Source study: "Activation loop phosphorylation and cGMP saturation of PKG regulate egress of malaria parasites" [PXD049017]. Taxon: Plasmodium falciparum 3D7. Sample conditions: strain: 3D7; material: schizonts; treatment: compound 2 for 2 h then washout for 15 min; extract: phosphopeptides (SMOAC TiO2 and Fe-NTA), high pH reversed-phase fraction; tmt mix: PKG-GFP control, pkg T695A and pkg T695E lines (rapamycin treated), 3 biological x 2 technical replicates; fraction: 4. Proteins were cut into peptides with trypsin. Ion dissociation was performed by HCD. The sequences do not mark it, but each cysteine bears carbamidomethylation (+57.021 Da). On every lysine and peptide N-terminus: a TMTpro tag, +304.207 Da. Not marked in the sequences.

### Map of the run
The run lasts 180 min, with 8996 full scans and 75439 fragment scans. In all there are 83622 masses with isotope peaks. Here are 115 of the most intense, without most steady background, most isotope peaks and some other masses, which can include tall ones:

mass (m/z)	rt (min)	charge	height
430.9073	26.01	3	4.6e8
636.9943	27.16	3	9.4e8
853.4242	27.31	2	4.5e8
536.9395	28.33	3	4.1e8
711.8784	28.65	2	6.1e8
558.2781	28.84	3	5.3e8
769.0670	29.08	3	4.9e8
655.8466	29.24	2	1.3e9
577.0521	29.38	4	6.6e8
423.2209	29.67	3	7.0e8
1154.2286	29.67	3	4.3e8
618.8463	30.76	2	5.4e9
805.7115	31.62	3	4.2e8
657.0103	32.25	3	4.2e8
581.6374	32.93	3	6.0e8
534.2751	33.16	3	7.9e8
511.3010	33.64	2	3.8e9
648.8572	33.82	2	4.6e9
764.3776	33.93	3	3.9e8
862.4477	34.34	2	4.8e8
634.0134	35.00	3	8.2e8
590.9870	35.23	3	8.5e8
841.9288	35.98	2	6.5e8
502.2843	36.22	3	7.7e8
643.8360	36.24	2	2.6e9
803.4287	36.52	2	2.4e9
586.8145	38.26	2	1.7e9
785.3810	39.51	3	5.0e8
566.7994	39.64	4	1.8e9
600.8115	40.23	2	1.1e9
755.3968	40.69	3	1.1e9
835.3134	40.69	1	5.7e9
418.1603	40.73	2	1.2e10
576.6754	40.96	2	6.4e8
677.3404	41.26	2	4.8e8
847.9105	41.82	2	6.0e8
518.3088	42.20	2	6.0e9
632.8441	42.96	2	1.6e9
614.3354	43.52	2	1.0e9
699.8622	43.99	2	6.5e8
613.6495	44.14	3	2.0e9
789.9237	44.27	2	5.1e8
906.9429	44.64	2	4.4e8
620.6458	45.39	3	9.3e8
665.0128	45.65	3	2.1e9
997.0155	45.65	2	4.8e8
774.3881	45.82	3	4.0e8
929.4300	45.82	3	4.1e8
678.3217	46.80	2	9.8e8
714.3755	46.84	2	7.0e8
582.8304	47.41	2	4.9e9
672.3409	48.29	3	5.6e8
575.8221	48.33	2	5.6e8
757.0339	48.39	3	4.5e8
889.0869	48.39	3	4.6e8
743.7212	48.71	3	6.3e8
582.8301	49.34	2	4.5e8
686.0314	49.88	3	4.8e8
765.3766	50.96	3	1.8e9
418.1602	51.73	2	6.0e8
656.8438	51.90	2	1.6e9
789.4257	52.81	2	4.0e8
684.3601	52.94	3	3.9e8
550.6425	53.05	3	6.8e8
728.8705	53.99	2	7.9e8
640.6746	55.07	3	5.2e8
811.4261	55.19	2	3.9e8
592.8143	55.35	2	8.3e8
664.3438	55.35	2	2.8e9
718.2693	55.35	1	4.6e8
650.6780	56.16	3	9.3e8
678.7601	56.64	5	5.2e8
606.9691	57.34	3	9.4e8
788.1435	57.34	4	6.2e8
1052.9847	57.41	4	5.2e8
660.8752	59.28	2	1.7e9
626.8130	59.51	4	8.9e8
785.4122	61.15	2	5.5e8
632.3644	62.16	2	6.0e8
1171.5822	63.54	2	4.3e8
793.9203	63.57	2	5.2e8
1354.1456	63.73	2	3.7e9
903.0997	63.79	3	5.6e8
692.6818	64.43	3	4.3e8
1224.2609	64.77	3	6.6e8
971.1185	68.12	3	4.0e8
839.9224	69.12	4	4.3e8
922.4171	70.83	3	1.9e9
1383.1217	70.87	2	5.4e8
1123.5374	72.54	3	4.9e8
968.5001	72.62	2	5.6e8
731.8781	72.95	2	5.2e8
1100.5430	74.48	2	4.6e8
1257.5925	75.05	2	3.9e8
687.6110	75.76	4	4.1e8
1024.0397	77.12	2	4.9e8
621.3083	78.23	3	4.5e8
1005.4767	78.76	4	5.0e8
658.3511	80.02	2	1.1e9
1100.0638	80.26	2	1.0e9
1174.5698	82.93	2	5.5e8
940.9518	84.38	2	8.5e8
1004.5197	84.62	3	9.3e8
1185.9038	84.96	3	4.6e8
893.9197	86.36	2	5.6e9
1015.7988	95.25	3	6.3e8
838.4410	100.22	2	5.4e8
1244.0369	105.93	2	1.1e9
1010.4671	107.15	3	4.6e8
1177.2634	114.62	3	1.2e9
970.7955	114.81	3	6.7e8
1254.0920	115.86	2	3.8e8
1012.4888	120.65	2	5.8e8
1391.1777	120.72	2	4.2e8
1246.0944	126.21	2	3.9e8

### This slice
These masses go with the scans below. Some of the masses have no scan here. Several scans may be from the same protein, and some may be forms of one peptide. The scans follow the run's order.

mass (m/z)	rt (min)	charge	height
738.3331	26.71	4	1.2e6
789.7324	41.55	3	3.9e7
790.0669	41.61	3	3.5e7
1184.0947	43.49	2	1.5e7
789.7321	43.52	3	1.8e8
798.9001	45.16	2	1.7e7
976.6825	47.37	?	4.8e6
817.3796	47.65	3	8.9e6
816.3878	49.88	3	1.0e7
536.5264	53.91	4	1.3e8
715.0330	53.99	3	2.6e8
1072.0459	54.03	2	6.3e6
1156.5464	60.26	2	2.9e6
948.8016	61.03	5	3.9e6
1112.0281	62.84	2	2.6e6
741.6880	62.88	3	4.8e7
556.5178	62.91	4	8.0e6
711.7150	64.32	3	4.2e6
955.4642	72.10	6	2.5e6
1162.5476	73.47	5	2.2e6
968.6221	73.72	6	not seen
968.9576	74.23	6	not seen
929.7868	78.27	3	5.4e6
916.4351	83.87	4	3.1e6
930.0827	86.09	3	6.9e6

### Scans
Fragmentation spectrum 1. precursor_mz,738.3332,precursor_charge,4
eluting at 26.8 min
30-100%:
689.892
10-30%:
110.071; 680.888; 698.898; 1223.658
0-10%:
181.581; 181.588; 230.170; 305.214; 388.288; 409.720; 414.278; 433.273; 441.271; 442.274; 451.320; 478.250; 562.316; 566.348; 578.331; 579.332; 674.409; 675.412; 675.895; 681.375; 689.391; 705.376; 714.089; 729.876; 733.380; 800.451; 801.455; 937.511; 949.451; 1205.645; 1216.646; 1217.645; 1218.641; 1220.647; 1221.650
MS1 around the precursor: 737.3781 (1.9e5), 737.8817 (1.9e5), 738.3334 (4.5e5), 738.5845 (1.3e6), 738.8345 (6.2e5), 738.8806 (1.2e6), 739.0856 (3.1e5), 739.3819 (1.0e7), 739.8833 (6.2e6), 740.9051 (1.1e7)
Peptide: QEGNTDEQEHIQS[Phospho]DHHDDK
Confidence in the match: 95%
Peaks accounted for:
ion	m/z
imm. H	110.071
y1	451.320
y3	681.375
b1	433.273
y4²⁺	409.720
cleaved tag	305.214
y2	566.348
b2	562.316
b6	949.451
y5²⁺	478.250
b4	733.380

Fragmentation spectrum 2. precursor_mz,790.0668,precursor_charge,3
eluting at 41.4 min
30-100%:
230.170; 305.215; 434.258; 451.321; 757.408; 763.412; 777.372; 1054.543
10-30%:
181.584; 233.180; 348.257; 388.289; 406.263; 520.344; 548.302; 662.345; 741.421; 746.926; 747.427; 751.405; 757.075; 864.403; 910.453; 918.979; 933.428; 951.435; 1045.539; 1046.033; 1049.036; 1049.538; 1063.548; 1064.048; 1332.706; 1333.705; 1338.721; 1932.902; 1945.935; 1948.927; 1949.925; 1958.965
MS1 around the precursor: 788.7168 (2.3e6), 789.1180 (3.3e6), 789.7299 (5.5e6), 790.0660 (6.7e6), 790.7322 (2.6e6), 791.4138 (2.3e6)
Peptide: ENNDSSIQSIRSNS[Phospho]K with an M+1 precursor
Confidence in the match: 85%
Other contenders: none of these, 15%
Peaks accounted for:
ion	m/z
prec-H3PO4³⁺ iso1	757.408
y1	451.321
cleaved tag	305.215
b4	777.372
b1	434.258
y11-H3PO4²⁺ iso1	747.427
b6	951.435
y13²⁺	910.453
prec-H3PO4³⁺	757.075
y11-H3PO4²⁺	746.926
b2	548.302
y2-H3PO4	520.344
b6-H2O	933.428
b5	864.403
b3	662.345
a1	406.263

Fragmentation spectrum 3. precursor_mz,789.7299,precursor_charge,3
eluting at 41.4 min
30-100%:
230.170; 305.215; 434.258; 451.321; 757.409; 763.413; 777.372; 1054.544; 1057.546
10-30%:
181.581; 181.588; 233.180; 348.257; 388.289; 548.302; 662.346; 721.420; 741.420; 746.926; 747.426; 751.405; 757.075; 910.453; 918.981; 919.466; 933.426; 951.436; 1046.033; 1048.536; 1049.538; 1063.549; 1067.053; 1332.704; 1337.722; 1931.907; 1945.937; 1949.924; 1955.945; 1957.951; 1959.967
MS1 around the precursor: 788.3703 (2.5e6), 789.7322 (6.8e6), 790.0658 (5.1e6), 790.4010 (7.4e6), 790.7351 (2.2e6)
Peptide: ENNDSSIQSIRSNS[Phospho]K
Confidence in the match: 65%
Other contenders: ENNDSSIQSIRS[Phospho]NSK, 25%; ENNDSSIQS[Phospho]IRSNSK, 5%
The peaks do not settle the modification site.
Peaks accounted for, taking the likeliest candidate:
ion	m/z
b4	777.372
b1	434.258
cleaved tag	305.215
y1	451.321
y11-H3PO4²⁺ iso1	747.426
b6	951.436
y13²⁺	910.453
y11-H3PO4²⁺	746.926
b6-H2O	933.426
prec-H3PO4³⁺	757.075
y4-H3PO4	721.420
b3	662.346
b2	548.302

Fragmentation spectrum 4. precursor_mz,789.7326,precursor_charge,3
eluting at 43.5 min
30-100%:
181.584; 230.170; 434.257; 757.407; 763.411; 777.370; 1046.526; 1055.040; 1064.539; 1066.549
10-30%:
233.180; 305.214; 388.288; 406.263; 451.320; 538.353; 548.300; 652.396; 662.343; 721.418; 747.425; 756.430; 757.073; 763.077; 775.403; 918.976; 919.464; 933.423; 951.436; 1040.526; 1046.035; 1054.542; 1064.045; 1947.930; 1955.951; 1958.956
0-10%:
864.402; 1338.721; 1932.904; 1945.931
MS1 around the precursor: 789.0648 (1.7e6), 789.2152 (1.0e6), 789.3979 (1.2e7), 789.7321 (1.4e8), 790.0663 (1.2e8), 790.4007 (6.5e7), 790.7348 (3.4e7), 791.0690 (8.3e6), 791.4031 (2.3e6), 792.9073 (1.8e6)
Peptide: ENNDSSIQSIRS[Phospho]NSK
Confidence in the match: 80%
Other contenders: ENNDSSIQS[Phospho]IRSNSK, 15%
The peaks do not settle the modification site.
Peaks accounted for, taking the likeliest candidate:
ion	m/z
b4	777.370
b1	434.257
cleaved tag	305.214
b6	951.436
y1	451.320
y3	652.396
y4-H3PO4	721.418
y2	538.353
b6-H2O	933.423
b2	548.300
b3	662.343
prec-H3PO4³⁺	757.073
a1	406.263
b5	864.402

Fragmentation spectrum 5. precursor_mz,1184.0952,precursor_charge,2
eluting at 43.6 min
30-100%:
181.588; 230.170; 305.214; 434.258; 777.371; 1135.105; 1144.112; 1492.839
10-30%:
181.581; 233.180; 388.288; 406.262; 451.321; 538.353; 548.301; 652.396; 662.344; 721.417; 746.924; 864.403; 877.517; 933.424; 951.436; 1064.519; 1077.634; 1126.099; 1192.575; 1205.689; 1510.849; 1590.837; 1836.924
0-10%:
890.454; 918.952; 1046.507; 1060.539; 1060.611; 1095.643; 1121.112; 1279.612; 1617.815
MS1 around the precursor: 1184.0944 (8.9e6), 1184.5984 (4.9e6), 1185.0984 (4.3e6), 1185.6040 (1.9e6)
Peptide: ENNDSSIQSIRS[Phospho]NSK
Confidence in the match: 99%
Peaks accounted for:
ion	m/z
prec-H3PO4²⁺	1135.105
b4	777.371
b1	434.258
cleaved tag	305.214
y11-H3PO4	1492.839
b6	951.436
y4-H3PO4	721.417
b2	548.301
y1	451.321
y3	652.396
b7	1064.519
b5	864.403
a1	406.262
b3	662.344
y7-H3PO4	1077.634
b6-H2O	933.424
y2	538.353
y5-H3PO4	877.517
y11-H3PO4²⁺	746.924
y8-H3PO4	1205.689
b8	1192.575
b12-H3PO4	1617.815
b9	1279.612
b7-H2O	1046.507

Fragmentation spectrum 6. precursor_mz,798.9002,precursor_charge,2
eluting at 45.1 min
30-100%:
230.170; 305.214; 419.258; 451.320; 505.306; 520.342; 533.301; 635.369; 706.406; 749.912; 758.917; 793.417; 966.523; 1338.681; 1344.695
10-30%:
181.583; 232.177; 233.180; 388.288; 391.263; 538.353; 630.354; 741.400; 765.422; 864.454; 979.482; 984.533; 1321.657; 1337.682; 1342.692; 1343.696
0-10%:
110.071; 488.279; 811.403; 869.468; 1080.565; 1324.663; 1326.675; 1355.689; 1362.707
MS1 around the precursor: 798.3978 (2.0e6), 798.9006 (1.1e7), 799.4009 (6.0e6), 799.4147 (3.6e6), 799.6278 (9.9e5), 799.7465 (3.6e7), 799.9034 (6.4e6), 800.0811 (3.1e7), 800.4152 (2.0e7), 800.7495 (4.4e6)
Peptide: NNPYADS[Phospho]K
Confidence in the match: 99%
Peaks accounted for:
ion	m/z
b2	533.301
prec-H3PO4²⁺	749.912
b1	419.258
y6-H3PO4	966.523
cleaved tag	305.214
y3-H3PO4	635.369
y4-H3PO4	706.406
y1	451.320
b4	793.417
y2-H3PO4	520.342
a2	505.306
b6	979.482
a4	765.422
b5	864.454
a1	391.263
b3	630.354
y7-H3PO4	1080.565
y5-H3PO4	869.468

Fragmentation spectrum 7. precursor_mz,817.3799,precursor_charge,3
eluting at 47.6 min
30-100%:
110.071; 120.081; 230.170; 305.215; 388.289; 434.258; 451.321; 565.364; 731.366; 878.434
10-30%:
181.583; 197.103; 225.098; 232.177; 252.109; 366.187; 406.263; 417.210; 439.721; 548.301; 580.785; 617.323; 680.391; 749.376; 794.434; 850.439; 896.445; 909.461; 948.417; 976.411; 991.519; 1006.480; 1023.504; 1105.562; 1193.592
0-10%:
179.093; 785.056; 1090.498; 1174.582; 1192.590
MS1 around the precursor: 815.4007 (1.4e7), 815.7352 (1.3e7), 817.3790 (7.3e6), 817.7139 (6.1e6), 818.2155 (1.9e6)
Peptide: ENS[Phospho]NFINSHNDNDNK
Confidence in the match: 99%
Peaks accounted for:
ion	m/z
imm. H	110.071
b4-H3PO4	731.366
y2	565.364
y1	451.321
cleaved tag	305.215
b5-H3PO4	878.434
imm. F	120.081
b1	434.258
b3-H3PO4	617.323
y6	1023.504
b2	548.301
y5	909.461
b6-H3PO4	991.519
y4	794.434
y3	680.391
b7-H3PO4	1105.562
b5	976.411
internal SH	225.098
internal SH-CO	197.103
y7²⁺	580.785
internal HN	252.109
y6-NH3	1006.480
b8-H3PO4 iso1	1193.592
a5	948.417
a1	406.263
b8-H3PO4	1192.590

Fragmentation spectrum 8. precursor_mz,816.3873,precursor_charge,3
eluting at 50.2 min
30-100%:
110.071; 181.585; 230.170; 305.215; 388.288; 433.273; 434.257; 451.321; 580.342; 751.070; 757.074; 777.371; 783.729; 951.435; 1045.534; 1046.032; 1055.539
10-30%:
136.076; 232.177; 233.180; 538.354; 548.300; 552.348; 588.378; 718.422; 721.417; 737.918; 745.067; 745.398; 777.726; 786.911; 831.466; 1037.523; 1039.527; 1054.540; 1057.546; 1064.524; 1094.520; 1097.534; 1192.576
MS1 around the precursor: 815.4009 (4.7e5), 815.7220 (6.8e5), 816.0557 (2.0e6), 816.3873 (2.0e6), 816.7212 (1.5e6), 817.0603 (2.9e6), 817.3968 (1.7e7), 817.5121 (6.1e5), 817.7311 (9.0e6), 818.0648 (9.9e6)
Compared with scan 5, this peptide measures about 79.96 Da heavier. The peaks in common include scan 5's b1, b2, b4, b6, b7, b8, y1 and y2.
Peptide: ENNDSSIQS[Phospho]IRS[Phospho]NSK
Confidence in the match: 90%
Other contenders: ENNDSSIQS[Phospho]IRSNS[Phospho]K, 5%
The peaks do not settle the modification site.
Peaks accounted for, taking the likeliest candidate:
ion	m/z
y1	451.321
cleaved tag	305.215
prec-H3PO4³⁺	783.729
b4	777.371
b1	434.257
b6	951.435
b7	1064.524
y11-H3PO4²⁺	786.911
y2	538.354
y4-H3PO4	721.417
b2	548.300
b8	1192.576

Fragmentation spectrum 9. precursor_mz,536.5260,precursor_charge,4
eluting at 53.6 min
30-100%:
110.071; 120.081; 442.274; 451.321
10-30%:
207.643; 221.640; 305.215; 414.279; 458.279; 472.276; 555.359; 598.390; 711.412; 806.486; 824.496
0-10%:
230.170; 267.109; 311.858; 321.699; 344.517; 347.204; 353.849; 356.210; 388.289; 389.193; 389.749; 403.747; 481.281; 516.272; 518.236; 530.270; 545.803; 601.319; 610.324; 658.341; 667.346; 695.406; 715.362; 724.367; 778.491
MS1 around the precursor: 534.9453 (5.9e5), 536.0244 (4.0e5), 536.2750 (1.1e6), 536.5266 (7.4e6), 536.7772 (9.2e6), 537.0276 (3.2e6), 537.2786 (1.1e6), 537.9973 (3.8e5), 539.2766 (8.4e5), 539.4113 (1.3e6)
Peptide: HISS[Phospho]IHEENNFK
Confidence in the match: 85%
Other contenders: HIS[Phospho]SIHEENNFK, 15%
The peaks do not settle the modification site.
Peaks accounted for, taking the likeliest candidate:
ion	m/z
y1	451.321
b1	442.274
imm. F	120.081
imm. H	110.071
cleaved tag	305.215
a1	414.279
b1²⁺	221.640
b2	555.359
y2	598.390
b5-H3PO4	824.496
b4-H3PO4	711.412
internal HE	267.109
b4-H3PO4²⁺	356.210
b9-H3PO4²⁺	667.346
b6²⁺	530.270
b6-H3PO4²⁺	481.281
b8-H3PO4²⁺	610.324
b7-H3PO4²⁺	545.803
b3²⁺	321.699
b6³⁺	353.849
y3-NH3	695.406
b10-H3PO4²⁺	724.367

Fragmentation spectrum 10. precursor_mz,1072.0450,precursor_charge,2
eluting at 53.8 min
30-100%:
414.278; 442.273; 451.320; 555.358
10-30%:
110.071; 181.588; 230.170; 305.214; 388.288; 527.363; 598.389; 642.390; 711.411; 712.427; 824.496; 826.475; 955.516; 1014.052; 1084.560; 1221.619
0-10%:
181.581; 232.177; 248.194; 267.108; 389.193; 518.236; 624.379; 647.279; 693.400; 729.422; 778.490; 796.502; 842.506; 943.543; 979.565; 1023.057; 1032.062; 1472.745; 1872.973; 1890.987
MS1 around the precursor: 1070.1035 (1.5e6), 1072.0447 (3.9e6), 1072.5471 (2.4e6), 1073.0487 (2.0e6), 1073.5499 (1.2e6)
Same neutral mass as scan 9, at another charge and at about the same time. Shared peaks include that scan's b1, b2, y1 and y2.
Peptide: HISS[Phospho]IHEENNFK
Confidence in the match: 95%
Peaks accounted for:
ion	m/z
b1	442.273
b2	555.358
a1	414.278
y1	451.320
b4-H3PO4	711.411
cleaved tag	305.214
y2	598.389
y4	826.475
y7	1221.619
a2	527.363
b3	642.390
b5-H3PO4	824.496
imm. H	110.071
y6	1084.560
y3	712.427
y5	955.516
prec-H3PO4²⁺	1023.057
internal HE	267.108
b3-H2O	624.379

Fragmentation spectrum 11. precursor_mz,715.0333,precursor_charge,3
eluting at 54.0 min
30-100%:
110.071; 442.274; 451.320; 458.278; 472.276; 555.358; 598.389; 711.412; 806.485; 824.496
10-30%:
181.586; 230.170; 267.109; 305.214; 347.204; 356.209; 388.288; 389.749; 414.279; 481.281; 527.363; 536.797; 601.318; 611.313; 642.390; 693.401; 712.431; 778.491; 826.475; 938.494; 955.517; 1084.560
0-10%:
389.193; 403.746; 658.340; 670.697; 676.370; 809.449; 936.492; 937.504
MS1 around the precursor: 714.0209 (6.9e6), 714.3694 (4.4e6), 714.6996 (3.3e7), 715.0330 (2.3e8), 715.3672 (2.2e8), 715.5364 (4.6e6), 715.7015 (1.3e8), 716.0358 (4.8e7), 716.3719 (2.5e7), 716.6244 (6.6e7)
Same neutral mass as scan 10, at another charge and at about the same time. The peaks in common include scan 10's b2, b3, y1, y2, y3, y4, y5 and y6.
Peptide: HISS[Phospho]IHEENNFK
Confidence in the match: 95%
Peaks accounted for:
ion	m/z
b1	442.274
imm. H	110.071
b2	555.358
y1	451.320
y2	598.389
b4-H3PO4	711.412
b5-H3PO4	824.496
y5	955.517
y3	712.431
y4	826.475
cleaved tag	305.214
a1	414.279
y6	1084.560
internal HE	267.109
b3	642.390
b4-H3PO4²⁺	356.209
a2	527.363
y7²⁺	611.313
b6-H3PO4²⁺	481.281
y5-NH3	938.494
y5-H2O	937.504
y4-NH3	809.449

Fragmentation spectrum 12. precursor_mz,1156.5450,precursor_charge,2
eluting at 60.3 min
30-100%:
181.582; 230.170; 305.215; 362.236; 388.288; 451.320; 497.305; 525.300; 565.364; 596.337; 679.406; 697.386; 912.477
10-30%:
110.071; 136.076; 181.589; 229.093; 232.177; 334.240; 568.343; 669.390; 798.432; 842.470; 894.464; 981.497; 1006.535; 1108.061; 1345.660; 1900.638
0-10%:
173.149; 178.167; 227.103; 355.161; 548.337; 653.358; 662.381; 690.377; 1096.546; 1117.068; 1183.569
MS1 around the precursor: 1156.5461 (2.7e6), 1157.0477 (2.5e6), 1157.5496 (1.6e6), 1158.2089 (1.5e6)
Peptide: GYATTNS[Phospho]NNYYNNK
Confidence in the match: 95%
Peaks accounted for:
ion	m/z
cleaved tag	305.215
y1	451.320
b2	525.300
b1	362.236
b3	596.337
a2	497.305
y2	565.364
b4	697.386
y3	679.406
b6	912.477
y4	842.470
b5	798.432
b7-H3PO4	981.497
a3	568.343
a4	669.390
b6-H2O	894.464
imm. Y	136.076
a1	334.240
internal NN	229.093
y3-NH3	662.381
y2-NH3	548.337

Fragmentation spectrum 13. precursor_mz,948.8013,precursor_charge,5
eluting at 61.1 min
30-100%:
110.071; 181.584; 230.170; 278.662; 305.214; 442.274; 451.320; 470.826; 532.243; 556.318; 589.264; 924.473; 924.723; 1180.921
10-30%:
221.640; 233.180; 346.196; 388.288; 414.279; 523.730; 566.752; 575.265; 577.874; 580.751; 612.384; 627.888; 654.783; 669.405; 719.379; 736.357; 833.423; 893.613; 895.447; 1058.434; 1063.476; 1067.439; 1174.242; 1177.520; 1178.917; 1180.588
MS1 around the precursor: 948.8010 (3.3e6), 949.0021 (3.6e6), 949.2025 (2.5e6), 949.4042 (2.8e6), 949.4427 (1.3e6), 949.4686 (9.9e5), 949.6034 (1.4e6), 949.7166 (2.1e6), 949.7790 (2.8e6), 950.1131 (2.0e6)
Peptide: HNYNDDNMFNDQHNS[Phospho]IHT[Phospho]DM[Oxidation]EHDNS[Phospho]VDGKK
Confidence in the match: 70%
Other contenders: none of these, 30%
Peaks accounted for:
ion	m/z
b7²⁺	589.264
y3²⁺	470.826
b6²⁺	532.243
b1	442.274
y1	451.320
imm. H	110.071
b2²⁺	278.662
b2	556.318
cleaved tag	305.214
b8²⁺	654.783
y7-H3PO4²⁺	669.405
y5²⁺	577.874
y6-H3PO4²⁺	612.384
b3	719.379
b4	833.423
b7-NH3²⁺	580.751
b6	1063.476
b7	1177.520
a1	414.279
b6-NH3²⁺	523.730
b1²⁺	221.640

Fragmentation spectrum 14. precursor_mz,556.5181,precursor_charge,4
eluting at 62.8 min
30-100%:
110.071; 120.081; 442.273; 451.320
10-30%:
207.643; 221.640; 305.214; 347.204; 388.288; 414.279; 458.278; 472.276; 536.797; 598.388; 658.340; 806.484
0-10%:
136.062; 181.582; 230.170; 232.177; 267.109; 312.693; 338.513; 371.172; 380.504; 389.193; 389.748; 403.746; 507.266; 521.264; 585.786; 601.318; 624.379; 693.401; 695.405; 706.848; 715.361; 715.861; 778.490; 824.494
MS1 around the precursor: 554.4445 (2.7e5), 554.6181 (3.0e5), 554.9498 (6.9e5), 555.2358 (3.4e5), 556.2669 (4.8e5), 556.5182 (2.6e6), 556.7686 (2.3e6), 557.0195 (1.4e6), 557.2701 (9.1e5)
Against scan 11, the neutral mass is about 79.97 Da heavier. Recurring here: scan 11's b1, y1 and y2.
Peptide: HIS[Phospho]S[Phospho]IHEENNFK
Confidence in the match: 99%
Peaks accounted for:
ion	m/z
y1	451.320
imm. F	120.081
b1	442.273
imm. H	110.071
cleaved tag	305.214
y2	598.388
a1	414.279
b1²⁺	221.640
b6-H3PO4²⁺	521.264
internal HE	267.109
y3-NH3	695.405
b7-H3PO4²⁺	585.786
b3-H3PO4²⁺	312.693
b3-H3PO4	624.379
b6³⁺	380.504

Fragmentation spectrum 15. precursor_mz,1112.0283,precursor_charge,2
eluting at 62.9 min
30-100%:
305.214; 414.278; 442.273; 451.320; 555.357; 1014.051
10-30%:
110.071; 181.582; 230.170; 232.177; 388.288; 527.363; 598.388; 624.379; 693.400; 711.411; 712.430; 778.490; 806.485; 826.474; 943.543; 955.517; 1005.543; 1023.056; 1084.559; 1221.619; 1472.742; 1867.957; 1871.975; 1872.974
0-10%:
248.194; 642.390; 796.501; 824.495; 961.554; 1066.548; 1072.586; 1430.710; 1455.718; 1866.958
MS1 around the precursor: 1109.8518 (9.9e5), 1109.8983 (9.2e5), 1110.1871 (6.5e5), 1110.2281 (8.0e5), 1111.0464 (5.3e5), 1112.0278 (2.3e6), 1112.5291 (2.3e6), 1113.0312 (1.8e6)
Same neutral mass as scan 14, at another charge and at about the same time. Shared peaks include scan 14's b1, y1 and y2.
Peptide: HIS[Phospho]S[Phospho]IHEENNFK
Confidence in the match: 99%
Peaks accounted for:
ion	m/z
b1	442.273
a1	414.278
b2	555.357
cleaved tag	305.214
y1	451.320
b3-H3PO4	624.379
y2	598.388
y4	826.474
y5	955.517
y6	1084.559
y7	1221.619
y3	712.430
a2	527.363
imm. H	110.071
y6-H2O	1066.548

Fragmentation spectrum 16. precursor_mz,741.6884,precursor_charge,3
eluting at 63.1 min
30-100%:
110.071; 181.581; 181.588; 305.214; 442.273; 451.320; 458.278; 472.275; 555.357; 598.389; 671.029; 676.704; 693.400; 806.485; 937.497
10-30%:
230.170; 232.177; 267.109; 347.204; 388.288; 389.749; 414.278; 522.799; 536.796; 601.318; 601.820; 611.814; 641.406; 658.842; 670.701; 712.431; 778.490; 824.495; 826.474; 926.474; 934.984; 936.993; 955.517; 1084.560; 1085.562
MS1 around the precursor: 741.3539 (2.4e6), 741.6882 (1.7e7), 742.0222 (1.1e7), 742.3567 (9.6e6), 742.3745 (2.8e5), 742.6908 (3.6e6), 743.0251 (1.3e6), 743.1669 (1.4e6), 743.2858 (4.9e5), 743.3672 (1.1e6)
Same neutral mass as scan 14, in a different charge state and at about the same time. Shared peaks include scan 14's b1, y1 and y2.
Peptide: HIS[Phospho]S[Phospho]IHEENNFK
Confidence in the match: 99%
Peaks accounted for:
ion	m/z
imm. H	110.071
b1	442.273
y1	451.320
b2	555.357
y2	598.389
cleaved tag	305.214
a1	414.278
y4	826.474
y6 iso1	1085.562
y5	955.517
y3	712.431
y6	1084.560
internal HE	267.109

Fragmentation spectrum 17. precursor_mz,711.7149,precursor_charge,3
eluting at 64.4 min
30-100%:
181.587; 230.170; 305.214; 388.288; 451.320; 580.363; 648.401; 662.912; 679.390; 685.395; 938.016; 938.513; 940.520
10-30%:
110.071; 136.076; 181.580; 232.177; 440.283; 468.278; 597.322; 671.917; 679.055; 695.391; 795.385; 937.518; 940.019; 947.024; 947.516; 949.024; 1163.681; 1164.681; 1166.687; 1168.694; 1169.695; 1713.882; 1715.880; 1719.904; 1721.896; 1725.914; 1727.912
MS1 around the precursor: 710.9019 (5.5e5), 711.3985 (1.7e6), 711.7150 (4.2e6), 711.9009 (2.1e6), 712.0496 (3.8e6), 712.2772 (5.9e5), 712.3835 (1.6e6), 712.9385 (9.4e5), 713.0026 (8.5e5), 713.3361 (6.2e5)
Peptide: YEDT[Phospho]LKDEK
Confidence in the match: 99%
Peaks accounted for:
ion	m/z
y1	451.320
cleaved tag	305.214
y2	580.363
b1	468.278
b4-H3PO4	795.385
y3	695.391
imm. Y	136.076
prec-H3PO4³⁺	679.055
b2	597.322
a1	440.283

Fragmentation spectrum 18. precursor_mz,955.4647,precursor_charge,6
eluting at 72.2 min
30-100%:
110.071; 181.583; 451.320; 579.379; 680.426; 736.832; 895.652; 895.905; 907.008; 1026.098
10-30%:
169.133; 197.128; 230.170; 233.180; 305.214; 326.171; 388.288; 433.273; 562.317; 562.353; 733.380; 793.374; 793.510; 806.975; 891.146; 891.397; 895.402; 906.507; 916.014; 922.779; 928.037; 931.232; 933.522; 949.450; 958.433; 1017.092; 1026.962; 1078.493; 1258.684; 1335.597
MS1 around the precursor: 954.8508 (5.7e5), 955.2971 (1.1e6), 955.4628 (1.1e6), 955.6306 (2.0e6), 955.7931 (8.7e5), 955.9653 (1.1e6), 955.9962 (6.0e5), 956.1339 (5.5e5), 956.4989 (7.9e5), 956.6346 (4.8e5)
Peptide: QEGNTDEQEHIQSDHHDDKS[Phospho]NGNNEEPVELKEEEITQK with an M+1 precursor
Confidence in the match: 55%
Other contenders: QEGNTDEQEHIQSDHHDDKS[Phospho]N[Deamidated]GNNEEPVELKEEEITQK, 25%; none of these, 20%
The 1 Da shift has two readings: isotope or deamidation.
Peaks accounted for, taking the likeliest candidate:
ion	m/z
y1	451.320
y3	680.426
y12²⁺	1026.098
y2	579.379
imm. H	110.071
b10²⁺	736.832
cleaved tag	305.214
b14²⁺	958.433
b6	949.450
b9	1335.597
b1	433.273
y4	793.510
y10²⁺	928.037
b4	733.380
b11²⁺	793.374
b15²⁺	1026.962
internal EPV	326.171
internal PV-CO	169.133
y2-NH3	562.353
y8²⁺	806.975
b7	1078.493
internal PV	197.128
b2	562.317
y12-H2O²⁺	1017.092

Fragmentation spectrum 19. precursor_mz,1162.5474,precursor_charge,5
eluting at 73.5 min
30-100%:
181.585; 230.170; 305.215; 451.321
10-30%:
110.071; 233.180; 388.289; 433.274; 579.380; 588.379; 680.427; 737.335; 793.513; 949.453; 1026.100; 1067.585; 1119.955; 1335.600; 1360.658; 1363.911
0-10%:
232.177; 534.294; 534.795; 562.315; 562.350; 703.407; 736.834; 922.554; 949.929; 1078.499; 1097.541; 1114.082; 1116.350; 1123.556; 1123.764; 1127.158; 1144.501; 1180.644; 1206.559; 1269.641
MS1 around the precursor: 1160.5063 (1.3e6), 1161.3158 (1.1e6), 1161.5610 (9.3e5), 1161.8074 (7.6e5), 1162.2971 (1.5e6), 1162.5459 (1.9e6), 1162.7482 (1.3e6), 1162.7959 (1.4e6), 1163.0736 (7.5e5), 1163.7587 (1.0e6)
Peptide: QEGNTDEQEHIQS[Phospho]DHHDDKS[Phospho]N[Deamidated]GNNEEPVELKEEEITQK with an M+1 precursor
Confidence in the match: 45%
Other contenders: QEGNTDEQEHIQS[Phospho]DHHDDKS[Phospho]NGNNEEPVELKEEEITQK with an M+2 precursor, 20%; QEGNTDEQEHIQS[Phospho]DHHDDKS[Phospho]NGNN[Deamidated]EEPVELKEEEITQK with an M+1 precursor, 10%; QEGNTDEQEHIQS[Phospho]DHHDDKS[Phospho]NGN[Deamidated]NEEPVELKEEEITQK with an M+1 precursor, 10%; none of these, 15%
The 1 Da shift has two readings: isotope or deamidation.
Peaks accounted for, taking the likeliest candidate:
ion	m/z
y1	451.321
cleaved tag	305.215
y3	680.427
b6	949.453
imm. H	110.071
y12²⁺	1026.100
b9	1335.600
b1	433.274
y2	579.380
b10²⁺ iso1	737.335
y4	793.513
b10²⁺	736.834
b2	562.315
y5	922.554
y7	1180.644
b7	1078.499
y2-NH3	562.350
b8	1206.559

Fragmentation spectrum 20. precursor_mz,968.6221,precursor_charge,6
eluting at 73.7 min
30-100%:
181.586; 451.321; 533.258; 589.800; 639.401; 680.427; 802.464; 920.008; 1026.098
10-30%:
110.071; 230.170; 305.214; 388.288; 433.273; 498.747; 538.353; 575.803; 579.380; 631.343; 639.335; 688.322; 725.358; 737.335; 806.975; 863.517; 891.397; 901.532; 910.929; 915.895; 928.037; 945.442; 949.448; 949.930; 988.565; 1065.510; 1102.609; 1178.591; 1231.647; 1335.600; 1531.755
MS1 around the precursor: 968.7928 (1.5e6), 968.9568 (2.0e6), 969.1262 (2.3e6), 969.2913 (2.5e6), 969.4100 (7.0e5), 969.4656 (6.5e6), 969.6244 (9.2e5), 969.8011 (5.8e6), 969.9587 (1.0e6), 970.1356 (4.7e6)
Against scan 1, this peptide measures about 2856.39 Da heavier. The peaks in common include that scan's b1, b6 and y1.
Peptide: QEGNTDEQEHIQS[Phospho]DHHDDKS[Phospho]NGNNEEPVELKEEEITQK
Confidence in the match: 90%
Peaks accounted for:
ion	m/z
y1	451.321
y3	680.427
y12²⁺	1026.098
y2	579.380
cleaved tag	305.214
imm. H	110.071
b6	949.448
b9	1335.600
b1	433.273
y8²⁺	806.975
y10²⁺	928.037
y9²⁺	863.517

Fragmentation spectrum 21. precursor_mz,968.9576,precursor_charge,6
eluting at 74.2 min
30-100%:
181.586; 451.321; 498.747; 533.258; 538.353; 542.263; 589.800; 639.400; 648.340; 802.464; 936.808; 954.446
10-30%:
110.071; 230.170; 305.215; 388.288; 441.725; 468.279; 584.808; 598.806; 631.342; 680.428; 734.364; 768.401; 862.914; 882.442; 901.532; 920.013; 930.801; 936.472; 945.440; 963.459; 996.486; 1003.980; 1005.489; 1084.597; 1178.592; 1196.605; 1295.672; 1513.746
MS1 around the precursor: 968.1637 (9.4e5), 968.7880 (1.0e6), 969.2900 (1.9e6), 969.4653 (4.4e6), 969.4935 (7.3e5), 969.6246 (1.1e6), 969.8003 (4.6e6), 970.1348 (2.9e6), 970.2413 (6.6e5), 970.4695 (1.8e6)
Peptide: QEGN[Deamidated]TDEQEHIQS[Phospho]DHHDDKS[Phospho]NGNNEEPVELKEEEITQK with an M+1 precursor
Confidence in the match: 35%
Other contenders: QEGNTDEQEHIQS[Phospho]DHHDDKS[Phospho]N[Deamidated]GNNEEPVELKEEEITQK with an M+1 precursor, 5%; none of these, 60%
Peaks accounted for, taking the likeliest candidate:
ion	m/z
y1	451.321
b4	734.364
y3	680.428
cleaved tag	305.215
imm. H	110.071

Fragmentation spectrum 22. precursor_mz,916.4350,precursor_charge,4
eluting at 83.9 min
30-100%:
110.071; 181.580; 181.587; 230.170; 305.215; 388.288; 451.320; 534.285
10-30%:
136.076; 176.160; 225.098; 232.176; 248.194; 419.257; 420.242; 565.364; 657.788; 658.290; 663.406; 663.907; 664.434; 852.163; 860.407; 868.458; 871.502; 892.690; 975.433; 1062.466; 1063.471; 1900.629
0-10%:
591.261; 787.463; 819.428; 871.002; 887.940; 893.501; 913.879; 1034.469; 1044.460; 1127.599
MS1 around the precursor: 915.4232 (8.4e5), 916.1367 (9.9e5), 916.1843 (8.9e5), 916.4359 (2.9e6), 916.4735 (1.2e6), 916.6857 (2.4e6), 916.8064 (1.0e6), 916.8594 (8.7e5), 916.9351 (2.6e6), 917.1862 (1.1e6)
Peptide: NDPNDDSHNNDVS[Phospho]DWIDKNDVNK
Confidence in the match: 70%
Other contenders: NDPNDDS[Phospho]HNNDVSDWIDKNDVNK, 20%
The peaks do not settle the modification site.
Peaks accounted for, taking the likeliest candidate:
ion	m/z
b2	534.285
y1	451.320
cleaved tag	305.215
imm. H	110.071
b1	419.257
b6	975.433
y2	565.364
y6²⁺ iso1	663.907
b7 iso1	1063.471
y6²⁺	663.406
b5	860.407
b7	1062.466
y3	664.434
internal SH	225.098
b7-H2O	1044.460
y5	893.501
a7	1034.469
b8-H2O²⁺	591.261

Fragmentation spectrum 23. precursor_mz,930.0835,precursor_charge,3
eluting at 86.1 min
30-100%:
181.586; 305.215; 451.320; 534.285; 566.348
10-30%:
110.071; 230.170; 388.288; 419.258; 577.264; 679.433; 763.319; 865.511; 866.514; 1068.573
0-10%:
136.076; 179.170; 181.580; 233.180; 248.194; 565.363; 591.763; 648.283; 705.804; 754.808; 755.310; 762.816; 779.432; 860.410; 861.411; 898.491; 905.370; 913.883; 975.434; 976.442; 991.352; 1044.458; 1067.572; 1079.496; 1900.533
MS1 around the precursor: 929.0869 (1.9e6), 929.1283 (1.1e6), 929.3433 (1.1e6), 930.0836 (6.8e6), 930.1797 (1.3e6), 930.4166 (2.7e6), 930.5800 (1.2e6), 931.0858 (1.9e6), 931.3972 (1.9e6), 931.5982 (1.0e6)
Peptide: NDPNDDS[Phospho]HNNDVSDWIDK
Confidence in the match: 99%
Peaks accounted for:
ion	m/z
b2	534.285
y1	451.320
cleaved tag	305.215
y2	566.348
imm. H	110.071
b1	419.258
y3	679.433
y4	865.511
b7-H3PO4	1044.458
y6	1067.572
b11-H3PO4²⁺	762.816
b9-H3PO4²⁺	648.283
b5	860.410
b6	975.434

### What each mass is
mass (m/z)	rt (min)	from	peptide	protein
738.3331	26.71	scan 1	QEGNTDEQEHIQS[Phospho]DHHDDK	RNA-binding protein, putative (Q8IBL4)
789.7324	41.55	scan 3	ENNDSSIQSIRSNS[Phospho]K (site uncertain)	Coronin (Q8I4S2)
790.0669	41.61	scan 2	ENNDSSIQSIRSNS[Phospho]K with an M+1 precursor	Coronin (Q8I4S2)
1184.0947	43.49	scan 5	ENNDSSIQSIRS[Phospho]NSK	Coronin (Q8I4S2)
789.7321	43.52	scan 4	ENNDSSIQSIRS[Phospho]NSK (site uncertain)	Coronin (Q8I4S2)
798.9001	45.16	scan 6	NNPYADS[Phospho]K	RNA-binding protein, putative (Q8IBL4)
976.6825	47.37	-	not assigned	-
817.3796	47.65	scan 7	ENS[Phospho]NFINSHNDNDNK	RNA-binding protein, putative (Q8IBL4)
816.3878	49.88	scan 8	ENNDSSIQS[Phospho]IRS[Phospho]NSK (site uncertain)	Coronin (Q8I4S2)
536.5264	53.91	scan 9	HISS[Phospho]IHEENNFK (site uncertain)	Coronin (Q8I4S2)
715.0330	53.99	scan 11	HISS[Phospho]IHEENNFK	Coronin (Q8I4S2)
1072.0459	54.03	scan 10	HISS[Phospho]IHEENNFK	Coronin (Q8I4S2)
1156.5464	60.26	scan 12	GYATTNS[Phospho]NNYYNNK	RNA-binding protein, putative (Q8IBL4)
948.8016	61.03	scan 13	HNYNDDNMFNDQHNS[Phospho]IHT[Phospho]DM[Oxidation]EHDNS[Phospho]VDGKK (uncertain)	RNA-binding protein, putative (Q8IBL4), if the peptide is right
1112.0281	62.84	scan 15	HIS[Phospho]S[Phospho]IHEENNFK	Coronin (Q8I4S2)
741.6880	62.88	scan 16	HIS[Phospho]S[Phospho]IHEENNFK	Coronin (Q8I4S2)
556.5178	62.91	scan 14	HIS[Phospho]S[Phospho]IHEENNFK	Coronin (Q8I4S2)
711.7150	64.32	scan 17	YEDT[Phospho]LKDEK	RNA-binding protein, putative (Q8IBL4)
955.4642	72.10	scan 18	QEGNTDEQEHIQSDHHDDKS[Phospho]NGNNEEPVELKEEEITQK with an M+1 precursor (uncertain)	RNA-binding protein, putative (Q8IBL4), if the peptide is right
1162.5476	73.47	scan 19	QEGNTDEQEHIQS[Phospho]DHHDDKS[Phospho]N[Deamidated]GNNEEPVELKEEEITQK with an M+1 precursor (only a guess)	RNA-binding protein, putative (Q8IBL4), if the peptide is right
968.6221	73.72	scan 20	QEGNTDEQEHIQS[Phospho]DHHDDKS[Phospho]NGNNEEPVELKEEEITQK	RNA-binding protein, putative (Q8IBL4)
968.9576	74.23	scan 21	QEGN[Deamidated]TDEQEHIQS[Phospho]DHHDDKS[Phospho]NGNNEEPVELKEEEITQK with an M+1 precursor (only a guess)	RNA-binding protein, putative (Q8IBL4), if the peptide is right
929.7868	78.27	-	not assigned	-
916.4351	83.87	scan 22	NDPNDDSHNNDVS[Phospho]DWIDKNDVNK (site uncertain)	RNA-binding protein, putative (Q8IBL4)
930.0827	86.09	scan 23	NDPNDDS[Phospho]HNNDVSDWIDK	RNA-binding protein, putative (Q8IBL4)

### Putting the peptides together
- Scans 1, 6, 7, 12, 17, 20, 22 and 23: 8 peptides of RNA-binding protein, putative (PF3D7_0723900, Q8IBL4). These scans cover residues 52-60, 538-552, 703-740, 796-818, 966-973 and 986-999 of its 1222 residues. Scans 13, 18, 19 and 21 may belong here too.
- Scans 2, 3, 4, 5, 8, 9, 10, 11, 14, 15 and 16: 2 peptides of Coronin (PF3D7_1251200, Q8I4S2). These scans cover residues 525-539 and 568-579 of its 602 residues.